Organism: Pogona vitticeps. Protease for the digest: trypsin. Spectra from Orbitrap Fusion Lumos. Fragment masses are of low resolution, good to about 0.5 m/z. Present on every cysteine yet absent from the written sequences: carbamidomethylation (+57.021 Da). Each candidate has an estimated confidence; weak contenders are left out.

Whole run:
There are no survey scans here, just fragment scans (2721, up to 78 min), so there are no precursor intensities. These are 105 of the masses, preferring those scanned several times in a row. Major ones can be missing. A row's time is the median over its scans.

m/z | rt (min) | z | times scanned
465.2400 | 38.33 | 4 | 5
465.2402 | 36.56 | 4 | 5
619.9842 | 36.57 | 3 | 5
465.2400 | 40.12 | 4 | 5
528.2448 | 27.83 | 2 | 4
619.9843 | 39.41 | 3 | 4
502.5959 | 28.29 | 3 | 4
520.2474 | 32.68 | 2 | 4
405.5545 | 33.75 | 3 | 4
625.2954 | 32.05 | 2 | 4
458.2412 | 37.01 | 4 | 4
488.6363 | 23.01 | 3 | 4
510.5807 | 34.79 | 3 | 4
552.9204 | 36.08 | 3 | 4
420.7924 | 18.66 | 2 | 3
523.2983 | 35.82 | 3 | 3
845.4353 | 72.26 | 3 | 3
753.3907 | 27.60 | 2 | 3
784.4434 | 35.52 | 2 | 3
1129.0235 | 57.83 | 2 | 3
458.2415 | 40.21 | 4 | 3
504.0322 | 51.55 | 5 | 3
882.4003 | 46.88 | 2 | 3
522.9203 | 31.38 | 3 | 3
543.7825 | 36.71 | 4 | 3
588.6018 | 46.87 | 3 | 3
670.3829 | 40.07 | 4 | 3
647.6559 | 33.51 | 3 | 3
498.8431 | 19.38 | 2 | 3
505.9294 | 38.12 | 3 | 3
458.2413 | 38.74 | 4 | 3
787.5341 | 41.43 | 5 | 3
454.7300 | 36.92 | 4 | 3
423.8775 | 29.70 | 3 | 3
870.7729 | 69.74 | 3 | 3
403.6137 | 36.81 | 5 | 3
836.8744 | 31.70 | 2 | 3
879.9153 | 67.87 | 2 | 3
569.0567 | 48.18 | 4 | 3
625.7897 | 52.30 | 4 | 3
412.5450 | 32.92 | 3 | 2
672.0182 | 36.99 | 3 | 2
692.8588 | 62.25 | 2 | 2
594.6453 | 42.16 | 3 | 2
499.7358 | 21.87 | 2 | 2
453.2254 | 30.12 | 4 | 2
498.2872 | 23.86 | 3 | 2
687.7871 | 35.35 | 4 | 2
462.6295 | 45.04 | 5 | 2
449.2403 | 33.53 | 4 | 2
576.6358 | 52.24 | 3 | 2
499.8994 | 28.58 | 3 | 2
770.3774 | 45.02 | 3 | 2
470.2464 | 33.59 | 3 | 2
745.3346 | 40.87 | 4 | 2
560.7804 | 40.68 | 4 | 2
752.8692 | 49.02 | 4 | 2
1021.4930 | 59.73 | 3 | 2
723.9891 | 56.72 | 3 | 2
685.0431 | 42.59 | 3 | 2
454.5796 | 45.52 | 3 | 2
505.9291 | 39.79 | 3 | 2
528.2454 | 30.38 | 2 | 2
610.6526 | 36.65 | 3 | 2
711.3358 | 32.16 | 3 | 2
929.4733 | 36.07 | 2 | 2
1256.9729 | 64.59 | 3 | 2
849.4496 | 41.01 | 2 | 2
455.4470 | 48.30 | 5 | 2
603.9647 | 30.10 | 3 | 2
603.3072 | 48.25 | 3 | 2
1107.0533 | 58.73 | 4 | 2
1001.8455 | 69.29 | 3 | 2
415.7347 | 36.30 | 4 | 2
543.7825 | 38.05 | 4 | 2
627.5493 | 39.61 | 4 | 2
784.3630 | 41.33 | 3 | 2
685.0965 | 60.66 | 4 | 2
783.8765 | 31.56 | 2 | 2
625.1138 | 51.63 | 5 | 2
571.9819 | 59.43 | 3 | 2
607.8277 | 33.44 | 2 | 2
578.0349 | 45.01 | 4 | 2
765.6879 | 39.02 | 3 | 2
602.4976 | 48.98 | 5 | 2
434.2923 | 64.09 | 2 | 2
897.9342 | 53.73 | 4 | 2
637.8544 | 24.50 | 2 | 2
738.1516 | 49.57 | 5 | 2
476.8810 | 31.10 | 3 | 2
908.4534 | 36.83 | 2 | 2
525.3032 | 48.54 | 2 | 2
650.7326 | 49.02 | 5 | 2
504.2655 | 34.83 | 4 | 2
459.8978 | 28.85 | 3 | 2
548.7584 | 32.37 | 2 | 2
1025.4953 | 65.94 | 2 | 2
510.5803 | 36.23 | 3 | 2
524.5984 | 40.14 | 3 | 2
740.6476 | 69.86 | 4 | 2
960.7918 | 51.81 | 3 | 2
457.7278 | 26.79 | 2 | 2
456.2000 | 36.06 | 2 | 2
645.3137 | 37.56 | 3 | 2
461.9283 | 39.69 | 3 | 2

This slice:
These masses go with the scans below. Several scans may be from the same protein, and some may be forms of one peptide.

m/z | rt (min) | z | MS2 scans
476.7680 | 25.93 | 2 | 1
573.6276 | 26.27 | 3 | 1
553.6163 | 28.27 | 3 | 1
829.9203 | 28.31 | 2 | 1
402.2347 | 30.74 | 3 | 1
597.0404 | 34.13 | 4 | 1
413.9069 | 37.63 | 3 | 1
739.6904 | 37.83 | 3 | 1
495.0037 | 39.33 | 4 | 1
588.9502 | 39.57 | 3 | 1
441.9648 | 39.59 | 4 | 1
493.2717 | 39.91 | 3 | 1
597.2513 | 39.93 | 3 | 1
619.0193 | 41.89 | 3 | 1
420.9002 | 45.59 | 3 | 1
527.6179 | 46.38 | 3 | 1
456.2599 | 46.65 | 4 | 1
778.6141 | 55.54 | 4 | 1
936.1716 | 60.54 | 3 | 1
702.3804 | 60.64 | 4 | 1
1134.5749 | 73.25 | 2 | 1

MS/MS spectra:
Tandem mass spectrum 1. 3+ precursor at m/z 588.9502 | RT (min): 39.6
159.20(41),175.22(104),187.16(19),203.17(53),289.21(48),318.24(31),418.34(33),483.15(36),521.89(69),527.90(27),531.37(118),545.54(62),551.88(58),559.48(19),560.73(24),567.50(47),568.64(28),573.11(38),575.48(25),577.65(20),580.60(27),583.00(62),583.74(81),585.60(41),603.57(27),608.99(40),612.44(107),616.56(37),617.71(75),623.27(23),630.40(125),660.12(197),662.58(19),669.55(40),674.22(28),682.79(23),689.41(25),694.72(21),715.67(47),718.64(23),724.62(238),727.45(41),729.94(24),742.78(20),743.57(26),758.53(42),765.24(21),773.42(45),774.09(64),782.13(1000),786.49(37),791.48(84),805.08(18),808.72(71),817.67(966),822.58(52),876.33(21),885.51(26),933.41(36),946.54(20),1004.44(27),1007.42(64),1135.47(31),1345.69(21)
Assigned peaks: 175.22 (y1), 289.21 (y2), 418.34 (y3), 531.37 (y4), 630.40 (y5), 758.53 (y6), 946.54 (y8), 551.88 (y9++), 616.56 (y10++), 660.12 (y11++), 724.62 (y12++), 782.13 (y13++), 817.67 (y14++), 203.17 (b2), 318.24 (b3), 876.33 (b8), 1007.42 (b9), 1135.47 (b10), 612.44 (y5-H2O), 729.94 (b13-H2O++)
First choice: MADESERGMKVIENR [99%]

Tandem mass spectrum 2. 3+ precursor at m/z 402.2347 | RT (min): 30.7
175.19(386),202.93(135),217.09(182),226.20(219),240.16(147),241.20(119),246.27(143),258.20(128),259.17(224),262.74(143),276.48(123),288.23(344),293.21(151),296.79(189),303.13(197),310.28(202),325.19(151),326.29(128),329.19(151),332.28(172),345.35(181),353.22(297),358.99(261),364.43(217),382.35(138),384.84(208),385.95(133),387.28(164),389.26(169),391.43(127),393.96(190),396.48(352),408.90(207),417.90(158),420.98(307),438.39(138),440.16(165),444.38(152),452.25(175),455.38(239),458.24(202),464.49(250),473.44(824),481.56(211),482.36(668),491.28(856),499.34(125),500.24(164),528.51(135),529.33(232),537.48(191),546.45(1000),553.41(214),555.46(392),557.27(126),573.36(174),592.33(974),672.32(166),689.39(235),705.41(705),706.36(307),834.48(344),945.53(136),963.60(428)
Assigned peaks: 175.19 (y1), 303.13 (y2), 491.28 (y4), 246.27 (y4++), 592.33 (y5), 296.79 (y5++), 705.41 (y6), 834.48 (y7), 417.90 (y7++), 963.60 (y8), 482.36 (y8++), 546.45 (y9++), 500.24 (b4), 387.28 (y3-NH3), 353.22 (y6++ or b3-H2O), 396.48 (precursor-H2O+++), 706.36 (y6 13C)
First choice: LKEELTSTKR [99%]

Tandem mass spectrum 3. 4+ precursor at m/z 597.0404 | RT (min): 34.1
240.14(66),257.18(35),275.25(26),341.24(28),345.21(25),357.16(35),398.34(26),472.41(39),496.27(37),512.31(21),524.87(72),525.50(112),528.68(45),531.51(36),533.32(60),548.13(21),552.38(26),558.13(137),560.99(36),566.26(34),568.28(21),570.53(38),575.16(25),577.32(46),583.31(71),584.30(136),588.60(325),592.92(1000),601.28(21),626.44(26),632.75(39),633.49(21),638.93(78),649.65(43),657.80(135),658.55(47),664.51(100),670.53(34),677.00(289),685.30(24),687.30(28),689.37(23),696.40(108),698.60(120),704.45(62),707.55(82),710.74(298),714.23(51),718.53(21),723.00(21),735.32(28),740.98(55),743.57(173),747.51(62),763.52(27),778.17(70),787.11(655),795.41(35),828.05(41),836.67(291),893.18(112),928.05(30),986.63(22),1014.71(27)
Assigned peaks: nothing assigned
First choice: not identified

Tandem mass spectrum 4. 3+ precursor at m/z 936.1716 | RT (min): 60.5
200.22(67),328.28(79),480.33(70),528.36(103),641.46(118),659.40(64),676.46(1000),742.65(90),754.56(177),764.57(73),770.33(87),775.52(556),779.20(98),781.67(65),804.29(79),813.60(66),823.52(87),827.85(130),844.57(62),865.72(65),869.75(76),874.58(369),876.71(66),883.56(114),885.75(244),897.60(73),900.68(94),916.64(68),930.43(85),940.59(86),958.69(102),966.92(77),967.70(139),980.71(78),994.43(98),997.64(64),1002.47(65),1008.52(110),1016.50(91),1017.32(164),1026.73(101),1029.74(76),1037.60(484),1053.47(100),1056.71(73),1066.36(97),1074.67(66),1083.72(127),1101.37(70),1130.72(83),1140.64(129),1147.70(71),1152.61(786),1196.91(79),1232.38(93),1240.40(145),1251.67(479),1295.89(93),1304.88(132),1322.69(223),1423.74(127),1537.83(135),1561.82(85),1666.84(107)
Assigned peaks: 480.33 (y4), 676.46 (y6), 775.52 (y7), 874.58 (y8), 1037.60 (y9), 1152.61 (y10), 1251.67 (y11), 1322.69 (y12), 1423.74 (y13), 1537.83 (y14), 1666.84 (y15), 1083.72 (y19++), 1196.91 (y21++), 1240.40 (y22++), 200.22 (b2), 328.28 (b3), 528.36 (b5), 641.46 (b6), 754.56 (b7), 883.56 (b8), 1140.64 (b10), 827.85 (b15++), 885.75 (b16++), 966.92 (b17++), 1016.50 (b18++), 1066.36 (b19++), 659.40 (y6-NH3), 1074.67 (y19-H2O++), 876.71 (b16-H2O++), 930.43 (precursor-H2O+++)
First choice: AKQSLLLEEKENTAVDYVVPVFTGR [99%]

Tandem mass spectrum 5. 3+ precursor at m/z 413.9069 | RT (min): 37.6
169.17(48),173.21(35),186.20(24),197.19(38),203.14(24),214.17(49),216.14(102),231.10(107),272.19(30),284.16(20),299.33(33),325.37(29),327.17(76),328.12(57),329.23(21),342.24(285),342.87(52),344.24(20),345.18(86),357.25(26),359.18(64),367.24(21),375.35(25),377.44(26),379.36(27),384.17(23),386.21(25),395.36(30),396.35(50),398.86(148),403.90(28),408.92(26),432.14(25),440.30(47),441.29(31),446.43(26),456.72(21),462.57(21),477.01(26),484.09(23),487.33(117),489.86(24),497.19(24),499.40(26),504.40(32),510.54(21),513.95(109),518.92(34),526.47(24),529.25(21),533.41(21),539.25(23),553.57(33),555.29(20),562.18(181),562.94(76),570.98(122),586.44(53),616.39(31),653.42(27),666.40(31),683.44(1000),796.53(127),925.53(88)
Assigned peaks: 272.19 (y2), 359.18 (y3), 487.33 (y4), 586.44 (y5), 683.44 (y6), 796.53 (y7), 398.86 (y7++), 925.53 (y8), 513.95 (y9++), 570.98 (y10++), 214.17 (b2), 533.41 (b10++), 186.20 (a2), 342.24 (y6++ or y3-NH3), 562.18 (y10-H2O++ or y10-NH3++)
First choice: VNTEIPVKSPR [99%]

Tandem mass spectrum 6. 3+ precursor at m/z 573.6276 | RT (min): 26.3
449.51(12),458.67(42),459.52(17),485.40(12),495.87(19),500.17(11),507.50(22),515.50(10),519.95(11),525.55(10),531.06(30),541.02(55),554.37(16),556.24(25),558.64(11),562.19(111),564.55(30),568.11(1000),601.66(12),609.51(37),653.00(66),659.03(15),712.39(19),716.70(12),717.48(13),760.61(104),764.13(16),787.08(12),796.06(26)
Assigned peaks: 541.02 (y9++), 609.51 (y10++), 653.00 (y11++), 760.61 (y13++), 507.50 (y13+++), 796.06 (y14++), 531.06 (y14+++)
First choice: QASKSHPRDHSALER [99%]

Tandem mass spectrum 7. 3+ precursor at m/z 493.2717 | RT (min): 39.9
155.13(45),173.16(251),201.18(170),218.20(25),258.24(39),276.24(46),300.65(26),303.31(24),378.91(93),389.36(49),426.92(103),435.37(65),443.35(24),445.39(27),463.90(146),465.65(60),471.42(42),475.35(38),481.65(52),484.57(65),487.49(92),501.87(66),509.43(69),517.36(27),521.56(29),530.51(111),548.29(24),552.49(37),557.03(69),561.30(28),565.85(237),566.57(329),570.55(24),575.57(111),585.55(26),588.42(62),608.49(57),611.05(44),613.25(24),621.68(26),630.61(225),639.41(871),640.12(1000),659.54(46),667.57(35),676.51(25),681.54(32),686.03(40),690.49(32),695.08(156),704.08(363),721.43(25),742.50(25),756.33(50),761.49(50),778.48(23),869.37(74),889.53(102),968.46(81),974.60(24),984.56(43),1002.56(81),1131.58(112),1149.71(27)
Assigned peaks: 276.24 (y2), 389.36 (y3), 517.36 (y4), 588.42 (y5), 530.51 (y9++), 565.85 (y10++), 639.41 (y11++), 426.92 (y11+++), 704.08 (y12++), 201.18 (b2), 548.29 (b5), 258.24 (y2-H2O), 378.91 (y7-H2O++), 630.61 (y11-H2O++), 695.08 (y12-H2O++), 173.16 (a2), 487.49 (precursor-H2O+++)
First choice: AEFAERSVAKLEK [99%]

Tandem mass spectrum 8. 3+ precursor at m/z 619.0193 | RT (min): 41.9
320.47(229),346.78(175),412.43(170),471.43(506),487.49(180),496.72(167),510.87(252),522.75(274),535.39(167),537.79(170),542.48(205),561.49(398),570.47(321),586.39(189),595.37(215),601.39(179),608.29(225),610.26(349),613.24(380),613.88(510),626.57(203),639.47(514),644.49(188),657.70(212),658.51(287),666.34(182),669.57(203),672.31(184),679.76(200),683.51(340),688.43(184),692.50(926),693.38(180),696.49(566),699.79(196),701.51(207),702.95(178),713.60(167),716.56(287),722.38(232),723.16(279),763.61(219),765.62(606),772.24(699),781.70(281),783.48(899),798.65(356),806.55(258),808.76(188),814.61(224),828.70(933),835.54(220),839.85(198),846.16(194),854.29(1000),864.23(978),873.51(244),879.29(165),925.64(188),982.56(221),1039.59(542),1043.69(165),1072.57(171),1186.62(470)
Assigned peaks: 471.43 (y4), 542.48 (y5), 639.47 (y6), 320.47 (y6++), 696.49 (y7), 783.48 (y8), 925.64 (y10), 982.56 (y11), 1039.59 (y12), 1186.62 (y13), 722.38 (y15++), 772.24 (y16++), 828.70 (y17++), 864.23 (y18++), 412.43 (b4), 669.57 (b6), 873.51 (b8), 1072.57 (b11), 798.65 (b17++), 713.60 (y15-H2O++), 846.16 (b18-H2O++), 657.70 (b14++ or y14++), 613.24 (precursor-H2O+++)
First choice: KAIVEKFGGAASGPAPNIK [99%]

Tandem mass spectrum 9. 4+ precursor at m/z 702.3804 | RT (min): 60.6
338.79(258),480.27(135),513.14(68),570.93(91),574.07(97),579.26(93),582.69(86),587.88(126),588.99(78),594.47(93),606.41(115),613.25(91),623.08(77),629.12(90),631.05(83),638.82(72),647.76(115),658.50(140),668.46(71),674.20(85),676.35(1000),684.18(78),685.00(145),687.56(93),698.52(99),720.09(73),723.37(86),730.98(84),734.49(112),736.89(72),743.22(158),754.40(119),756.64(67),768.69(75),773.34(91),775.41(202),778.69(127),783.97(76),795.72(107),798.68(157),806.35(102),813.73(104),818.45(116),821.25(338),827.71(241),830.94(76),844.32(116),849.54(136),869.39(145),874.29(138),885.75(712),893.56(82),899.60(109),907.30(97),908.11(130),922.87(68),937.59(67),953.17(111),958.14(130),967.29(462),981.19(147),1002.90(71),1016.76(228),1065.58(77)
Same neutral mass as scan 4, at another charge and at about the same time. Recurring here: scan 4's b7, b16++, b17++, b18++, y4, y6 and y7.
Assigned peaks: 480.27 (y4), 579.26 (y5), 676.35 (y6), 338.79 (y6++), 775.41 (y7), 754.40 (b7), 570.93 (b10++), 778.69 (b14++), 885.75 (b16++), 967.29 (b17++), 1016.76 (b18++), 821.25 (y22-H2O+++), 958.14 (b17-H2O++)
First choice: AKQSLLLEEKENTAVDYVVPVFTGR [99%]

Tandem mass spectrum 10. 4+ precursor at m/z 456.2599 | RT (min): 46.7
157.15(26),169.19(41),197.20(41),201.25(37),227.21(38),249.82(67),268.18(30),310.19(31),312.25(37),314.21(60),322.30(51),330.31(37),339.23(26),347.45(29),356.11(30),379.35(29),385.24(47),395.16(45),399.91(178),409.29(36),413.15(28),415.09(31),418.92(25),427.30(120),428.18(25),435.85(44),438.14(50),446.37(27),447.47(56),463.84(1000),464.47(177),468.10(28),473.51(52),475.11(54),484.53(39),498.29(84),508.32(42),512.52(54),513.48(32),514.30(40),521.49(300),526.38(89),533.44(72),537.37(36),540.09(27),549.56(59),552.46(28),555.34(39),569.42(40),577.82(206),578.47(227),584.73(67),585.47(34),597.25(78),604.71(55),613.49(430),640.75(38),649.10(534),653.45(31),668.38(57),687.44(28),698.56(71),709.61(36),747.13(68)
Assigned peaks: 463.84 (y8++), 521.49 (y9++), 577.82 (y10++), 613.49 (y11++), 649.10 (y12++), 201.25 (b2), 330.31 (b3), 427.30 (b4), 526.38 (b5), 498.29 (a5 or y14+++), 428.18 (b4 13C)
First choice: ISEPVAALDPADRARLK [99%]

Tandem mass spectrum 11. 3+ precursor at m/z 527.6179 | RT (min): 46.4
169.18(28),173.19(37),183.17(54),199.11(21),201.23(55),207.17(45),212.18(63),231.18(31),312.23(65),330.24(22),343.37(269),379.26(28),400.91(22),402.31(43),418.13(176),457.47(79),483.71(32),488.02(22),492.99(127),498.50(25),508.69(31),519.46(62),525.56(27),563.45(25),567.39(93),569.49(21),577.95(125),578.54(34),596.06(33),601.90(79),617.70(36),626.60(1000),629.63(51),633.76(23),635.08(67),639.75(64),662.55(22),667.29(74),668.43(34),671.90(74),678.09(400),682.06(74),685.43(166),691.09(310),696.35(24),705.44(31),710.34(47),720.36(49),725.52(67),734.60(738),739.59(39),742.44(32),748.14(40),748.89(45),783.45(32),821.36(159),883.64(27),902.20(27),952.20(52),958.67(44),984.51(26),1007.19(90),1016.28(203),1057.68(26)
Compared with scan 10, the neutral mass is about 241.18 Da lighter. The peaks in common include scan 10's b2 and b3. Moved by the same mass, divided by the ion's charge: scan 10's y8++ to 343.37 (y6++ here), y9++ to 400.91 (y7++ here), y10++ to 457.47 (y8++ here), y11++ to 492.99 (y9++ here).
Assigned peaks: 402.31 (y3), 685.43 (y6), 343.37 (y6++), 400.91 (y7++), 457.47 (y8++), 984.51 (y9), 492.99 (y9++), 577.95 (y11++), 626.60 (y12++), 418.13 (y12+++), 691.09 (y13++), 734.60 (y14++), 201.23 (b2), 330.24 (b3), 183.17 (b2-H2O), 312.23 (b3-H2O), 173.19 (a2)
First choice: ISEPVAALDPADRAR [99%]

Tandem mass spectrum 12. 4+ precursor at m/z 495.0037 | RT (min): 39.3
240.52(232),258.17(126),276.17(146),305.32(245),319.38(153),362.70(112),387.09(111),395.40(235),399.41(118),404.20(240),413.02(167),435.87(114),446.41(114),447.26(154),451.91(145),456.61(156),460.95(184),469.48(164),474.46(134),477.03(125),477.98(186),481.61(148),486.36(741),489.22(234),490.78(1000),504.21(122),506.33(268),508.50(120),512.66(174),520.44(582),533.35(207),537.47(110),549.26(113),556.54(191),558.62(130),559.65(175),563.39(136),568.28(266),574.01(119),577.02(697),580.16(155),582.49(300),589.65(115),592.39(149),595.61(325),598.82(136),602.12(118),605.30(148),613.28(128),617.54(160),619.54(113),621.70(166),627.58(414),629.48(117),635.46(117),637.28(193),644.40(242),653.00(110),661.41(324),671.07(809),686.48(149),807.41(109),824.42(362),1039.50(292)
Assigned peaks: 276.17 (y2), 533.35 (y4), 661.41 (y5), 824.42 (y6), 1039.50 (y8), 520.44 (y8++), 577.02 (y9++), 627.58 (y10++), 671.07 (y11++), 637.28 (b5), 319.38 (b5++), 362.70 (b6++), 258.17 (y2-H2O), 644.40 (y5-NH3), 460.95 (b8-H2O++), 807.41 (b7-H2O or y6-NH3)
First choice: HKELESTLSQYQKEEK [99%]

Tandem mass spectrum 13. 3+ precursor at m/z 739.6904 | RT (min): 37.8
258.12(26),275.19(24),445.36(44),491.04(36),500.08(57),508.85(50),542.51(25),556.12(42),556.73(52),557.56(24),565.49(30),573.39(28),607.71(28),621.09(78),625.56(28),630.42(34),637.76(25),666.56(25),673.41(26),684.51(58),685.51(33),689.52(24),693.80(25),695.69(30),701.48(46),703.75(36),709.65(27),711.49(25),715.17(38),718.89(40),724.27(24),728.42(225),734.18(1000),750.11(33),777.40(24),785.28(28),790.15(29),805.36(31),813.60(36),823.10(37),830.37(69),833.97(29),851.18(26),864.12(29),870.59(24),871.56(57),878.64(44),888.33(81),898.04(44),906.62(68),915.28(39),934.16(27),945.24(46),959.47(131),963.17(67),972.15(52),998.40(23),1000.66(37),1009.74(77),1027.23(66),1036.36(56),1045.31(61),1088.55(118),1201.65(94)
Assigned peaks: 275.19 (y2), 445.36 (y4), 573.39 (y5), 701.48 (y6), 830.37 (y7), 959.47 (y8), 1088.55 (y9), 1201.65 (y10), 945.24 (y15++), 1009.74 (y16++), 888.33 (b7), 565.49 (b9++), 972.15 (b16++)
First choice: QAEDRCKQLEEEQQGLQK [99%]

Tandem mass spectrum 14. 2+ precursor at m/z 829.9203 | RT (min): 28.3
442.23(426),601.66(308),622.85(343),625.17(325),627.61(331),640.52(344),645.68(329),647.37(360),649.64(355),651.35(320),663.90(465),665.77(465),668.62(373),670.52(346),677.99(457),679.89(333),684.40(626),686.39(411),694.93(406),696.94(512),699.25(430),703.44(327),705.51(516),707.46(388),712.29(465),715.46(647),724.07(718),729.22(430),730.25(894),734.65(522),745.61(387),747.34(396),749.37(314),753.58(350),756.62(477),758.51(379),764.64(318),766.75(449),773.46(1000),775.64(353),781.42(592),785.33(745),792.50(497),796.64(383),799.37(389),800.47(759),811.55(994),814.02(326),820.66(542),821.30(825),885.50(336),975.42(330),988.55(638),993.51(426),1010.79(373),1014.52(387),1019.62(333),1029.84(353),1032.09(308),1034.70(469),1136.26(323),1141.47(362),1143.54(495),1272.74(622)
Assigned peaks: 647.37 (y5), 885.50 (y7), 1014.52 (y8), 1143.54 (y9), 1272.74 (y10), 1141.47 (b10), 821.30 (precursor-H2O++)
First choice: ISSVEEETHEKKSR [99%]

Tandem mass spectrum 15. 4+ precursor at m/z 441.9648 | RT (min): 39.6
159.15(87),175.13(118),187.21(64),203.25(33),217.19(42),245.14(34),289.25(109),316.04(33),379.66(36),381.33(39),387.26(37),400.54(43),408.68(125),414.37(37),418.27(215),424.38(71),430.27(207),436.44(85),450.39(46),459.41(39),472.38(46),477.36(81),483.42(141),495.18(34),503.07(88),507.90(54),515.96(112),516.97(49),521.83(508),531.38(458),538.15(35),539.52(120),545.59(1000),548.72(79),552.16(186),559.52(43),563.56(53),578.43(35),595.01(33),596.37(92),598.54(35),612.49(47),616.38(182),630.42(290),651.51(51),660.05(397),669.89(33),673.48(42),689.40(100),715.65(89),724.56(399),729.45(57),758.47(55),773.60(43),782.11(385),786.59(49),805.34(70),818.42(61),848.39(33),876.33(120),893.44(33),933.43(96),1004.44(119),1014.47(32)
The same neutral mass as scan 1, in a different charge state and at about the same time. Recurring here: scan 1's y4, y5, y6, y9++, y10++, y11++, y12++ and y13++.
Assigned peaks: 175.13 (y1), 289.25 (y2), 418.27 (y3), 531.38 (y4), 630.42 (y5), 758.47 (y6), 552.16 (y9++), 616.38 (y10++), 660.05 (y11++), 724.56 (y12++), 483.42 (y12+++), 782.11 (y13++), 521.83 (y13+++), 545.59 (y14+++), 203.25 (b2), 876.33 (b8), 612.49 (y5-H2O), 436.44 (y7-H2O++), 715.65 (y12-H2O++)
First choice: MADESERGMKVIENR [99%]

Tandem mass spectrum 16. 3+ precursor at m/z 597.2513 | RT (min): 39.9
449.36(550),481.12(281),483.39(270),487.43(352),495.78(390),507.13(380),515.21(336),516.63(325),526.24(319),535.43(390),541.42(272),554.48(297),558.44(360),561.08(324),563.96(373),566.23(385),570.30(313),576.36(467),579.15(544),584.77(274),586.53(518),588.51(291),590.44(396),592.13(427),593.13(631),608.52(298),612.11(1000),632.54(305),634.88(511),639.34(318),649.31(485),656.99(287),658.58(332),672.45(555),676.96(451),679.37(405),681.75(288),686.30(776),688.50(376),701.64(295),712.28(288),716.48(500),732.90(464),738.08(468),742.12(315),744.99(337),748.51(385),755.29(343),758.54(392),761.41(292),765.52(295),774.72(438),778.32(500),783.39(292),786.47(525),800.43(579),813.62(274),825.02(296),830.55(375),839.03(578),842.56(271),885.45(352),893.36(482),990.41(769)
Assigned peaks: 649.31 (y5), 778.32 (y6), 893.36 (y7), 990.41 (y8), 495.78 (y8++), 839.03 (y13++), 800.43 (b6), 449.36 (b7++), 761.41 (y6-NH3), 783.39 (b6-NH3)
First choice: LCFHNQPDENNMDR [99%]

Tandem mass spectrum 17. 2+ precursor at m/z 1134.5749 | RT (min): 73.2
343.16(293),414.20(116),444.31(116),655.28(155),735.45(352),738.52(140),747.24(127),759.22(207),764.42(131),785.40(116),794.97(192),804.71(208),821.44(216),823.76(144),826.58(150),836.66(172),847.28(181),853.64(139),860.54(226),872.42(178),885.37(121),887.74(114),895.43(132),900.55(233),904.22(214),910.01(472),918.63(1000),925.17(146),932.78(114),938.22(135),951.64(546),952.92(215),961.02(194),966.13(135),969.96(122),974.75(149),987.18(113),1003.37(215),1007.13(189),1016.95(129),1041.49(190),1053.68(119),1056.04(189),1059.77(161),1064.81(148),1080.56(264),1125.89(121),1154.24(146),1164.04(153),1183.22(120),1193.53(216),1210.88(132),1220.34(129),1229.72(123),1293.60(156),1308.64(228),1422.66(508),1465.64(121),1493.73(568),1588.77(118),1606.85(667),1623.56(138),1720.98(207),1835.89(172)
Assigned peaks: 735.45 (b6), 951.64 (b8), 1080.56 (b9), 1193.53 (b10), 1308.64 (b11), 1422.66 (b12), 1493.73 (b13), 1606.85 (b14), 1720.98 (b15), 1835.89 (b16), 918.63 (b16++), 1588.77 (b14-H2O)
First choice: MKYKAISEELDNALNDITSL [99%]

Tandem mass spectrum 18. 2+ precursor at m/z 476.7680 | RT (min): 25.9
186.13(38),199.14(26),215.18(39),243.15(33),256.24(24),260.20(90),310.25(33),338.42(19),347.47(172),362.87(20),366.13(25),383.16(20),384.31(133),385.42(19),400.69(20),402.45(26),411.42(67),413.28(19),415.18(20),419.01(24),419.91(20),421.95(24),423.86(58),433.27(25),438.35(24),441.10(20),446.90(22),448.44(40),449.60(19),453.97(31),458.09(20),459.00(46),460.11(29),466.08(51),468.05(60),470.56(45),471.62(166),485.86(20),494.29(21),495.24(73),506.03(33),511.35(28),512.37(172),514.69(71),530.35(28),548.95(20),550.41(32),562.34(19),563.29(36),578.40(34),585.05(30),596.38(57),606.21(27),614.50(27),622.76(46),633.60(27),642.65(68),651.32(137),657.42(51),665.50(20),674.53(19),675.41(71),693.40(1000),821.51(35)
Assigned peaks: 310.25 (y2), 438.35 (y3), 495.24 (y4), 596.38 (y5), 693.40 (y6), 347.47 (y6++), 821.51 (y7), 260.20 (b2), 578.40 (y5-H2O), 675.41 (y6-H2O), 243.15 (b2-NH3)
First choice: MKPTGKKY [99%]

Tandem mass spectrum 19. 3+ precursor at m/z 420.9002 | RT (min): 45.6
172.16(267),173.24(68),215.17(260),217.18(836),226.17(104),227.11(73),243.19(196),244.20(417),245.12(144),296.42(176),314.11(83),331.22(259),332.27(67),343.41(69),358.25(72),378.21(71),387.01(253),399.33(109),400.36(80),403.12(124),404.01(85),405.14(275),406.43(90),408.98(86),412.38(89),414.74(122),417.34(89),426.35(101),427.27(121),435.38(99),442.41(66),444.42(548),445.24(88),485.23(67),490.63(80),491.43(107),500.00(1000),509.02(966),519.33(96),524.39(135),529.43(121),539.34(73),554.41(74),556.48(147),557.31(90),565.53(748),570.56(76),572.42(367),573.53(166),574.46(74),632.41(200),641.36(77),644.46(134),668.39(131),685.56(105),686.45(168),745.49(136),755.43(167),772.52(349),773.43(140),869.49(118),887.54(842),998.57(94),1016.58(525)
Assigned peaks: 244.20 (y2), 331.22 (y3), 572.42 (y5), 685.56 (y6), 343.41 (y6++), 772.52 (y7), 387.01 (y7++), 887.54 (y8), 1016.58 (y9), 509.02 (y9++), 565.53 (y10++), 226.17 (y2-H2O), 427.27 (y4-NH3), 554.41 (y5-H2O), 869.49 (y8-H2O), 998.57 (y9-H2O), 556.48 (y10-H2O++), 217.18 (a2), 444.42 (y8++ or y4), 573.53 (y5 13C), 773.43 (y7 13C)
First choice: MIEDSLKLSPK [99%]

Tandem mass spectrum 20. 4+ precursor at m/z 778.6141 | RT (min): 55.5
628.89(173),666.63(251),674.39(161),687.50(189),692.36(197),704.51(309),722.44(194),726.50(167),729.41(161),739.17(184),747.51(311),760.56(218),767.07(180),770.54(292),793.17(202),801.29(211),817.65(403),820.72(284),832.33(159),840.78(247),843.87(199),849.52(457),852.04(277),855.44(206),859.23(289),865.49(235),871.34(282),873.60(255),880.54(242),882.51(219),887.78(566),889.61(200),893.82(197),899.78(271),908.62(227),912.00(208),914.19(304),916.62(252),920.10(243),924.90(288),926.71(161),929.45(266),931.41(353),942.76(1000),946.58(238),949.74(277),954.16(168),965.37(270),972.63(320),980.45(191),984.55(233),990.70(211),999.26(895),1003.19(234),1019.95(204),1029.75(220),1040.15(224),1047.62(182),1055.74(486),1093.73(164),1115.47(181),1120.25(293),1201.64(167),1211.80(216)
Assigned peaks: 722.44 (y5), 849.52 (y14++), 914.19 (y15++), 942.76 (y16++), 999.26 (y17++), 1055.74 (y18++), 1120.25 (y19++), 1201.64 (y20++), 887.78 (y23+++), 1115.47 (b10), 704.51 (y5-H2O or y18+++), 747.51 (y12++ or y19+++)
First choice: TGYESGDYEILGEGFGMKETPQQKYQR [99%]

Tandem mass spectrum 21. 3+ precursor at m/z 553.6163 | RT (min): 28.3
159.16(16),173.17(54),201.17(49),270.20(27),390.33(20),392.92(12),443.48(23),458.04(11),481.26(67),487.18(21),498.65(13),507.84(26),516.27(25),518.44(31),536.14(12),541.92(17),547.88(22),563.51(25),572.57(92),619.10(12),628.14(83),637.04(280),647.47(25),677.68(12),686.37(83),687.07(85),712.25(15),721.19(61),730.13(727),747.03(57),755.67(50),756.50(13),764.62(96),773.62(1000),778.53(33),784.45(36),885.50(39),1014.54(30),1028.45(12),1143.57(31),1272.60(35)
The same neutral mass as scan 14, at another charge and at about the same time. Shared peaks include scan 14's y5, y7, y8, y9 and y10.
Assigned peaks: 518.44 (y4), 647.47 (y5), 784.45 (y6), 885.50 (y7), 443.48 (y7++), 1014.54 (y8), 507.84 (y8++), 1143.57 (y9), 572.57 (y9++), 1272.60 (y10), 637.04 (y10++), 686.37 (y11++), 730.13 (y12++), 487.18 (y12+++), 773.62 (y13++), 201.17 (b2), 516.27 (b5), 563.51 (y9-H2O++), 764.62 (y13-H2O++), 270.20 (b3-H2O), 173.17 (a2), 628.14 (y10-H2O++ or y10-NH3++), 547.88 (precursor-H2O+++)
First choice: ISSVEEETHEKKSR [99%]

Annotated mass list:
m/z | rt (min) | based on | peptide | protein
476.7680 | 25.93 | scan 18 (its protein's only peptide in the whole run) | MKPTGKKY | S100A10 (rests on one peptide)
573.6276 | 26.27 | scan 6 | QASKSHPRDHSALER | MYOM1
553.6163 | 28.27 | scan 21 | ISSVEEETHEKKSR | MYOM1
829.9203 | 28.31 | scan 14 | ISSVEEETHEKKSR | MYOM1
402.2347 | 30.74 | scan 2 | LKEELTSTKR | BCAP31
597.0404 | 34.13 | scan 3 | not assigned | -
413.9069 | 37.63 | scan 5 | VNTEIPVKSPR | MYOM1
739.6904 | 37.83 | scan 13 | QAEDRCKQLEEEQQGLQK | TPM2
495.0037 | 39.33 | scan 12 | HKELESTLSQYQKEEK | MYOM1
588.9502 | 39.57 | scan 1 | MADESERGMKVIENR | TPM2
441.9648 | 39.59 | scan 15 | MADESERGMKVIENR | TPM2
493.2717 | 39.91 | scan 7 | AEFAERSVAKLEK | TPM2
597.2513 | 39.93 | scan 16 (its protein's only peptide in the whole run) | LCFHNQPDENNMDR | HSPBP1 (rests on one peptide)
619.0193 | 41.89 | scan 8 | KAIVEKFGGAASGPAPNIK | SMTNL1
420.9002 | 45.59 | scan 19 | MIEDSLKLSPK | MYOM1
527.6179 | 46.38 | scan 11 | ISEPVAALDPADRAR | MYOM1
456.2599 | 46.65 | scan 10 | ISEPVAALDPADRARLK | MYOM1
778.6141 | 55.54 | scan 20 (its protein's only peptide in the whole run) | TGYESGDYEILGEGFGMKETPQQKYQR | DCTN2 (rests on one peptide)
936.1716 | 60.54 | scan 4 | AKQSLLLEEKENTAVDYVVPVFTGR | MYOM1
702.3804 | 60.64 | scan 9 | AKQSLLLEEKENTAVDYVVPVFTGR | MYOM1
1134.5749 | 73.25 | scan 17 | MKYKAISEELDNALNDITSL | TPM2

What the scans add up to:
- Scans 1, 7, 13, 15 and 17: 4 peptides of Tropomyosin beta chain isoform X4 (TPM2, A0ABM5FUX8). These scans cover residues 31-48, 119-133, 239-251 and 265-284 of its 284 residues.
- Scans 4, 5, 6, 9, 10, 11, 12, 14, 19 and 21: 8 peptides of Myomesin-1 isoform X1 (MYOM1, A0ABM5GB75). These scans cover residues 19-34, 124-134, 138-162, 203-216, 574-590, 662-672 and 896-910 of its 1745 residues.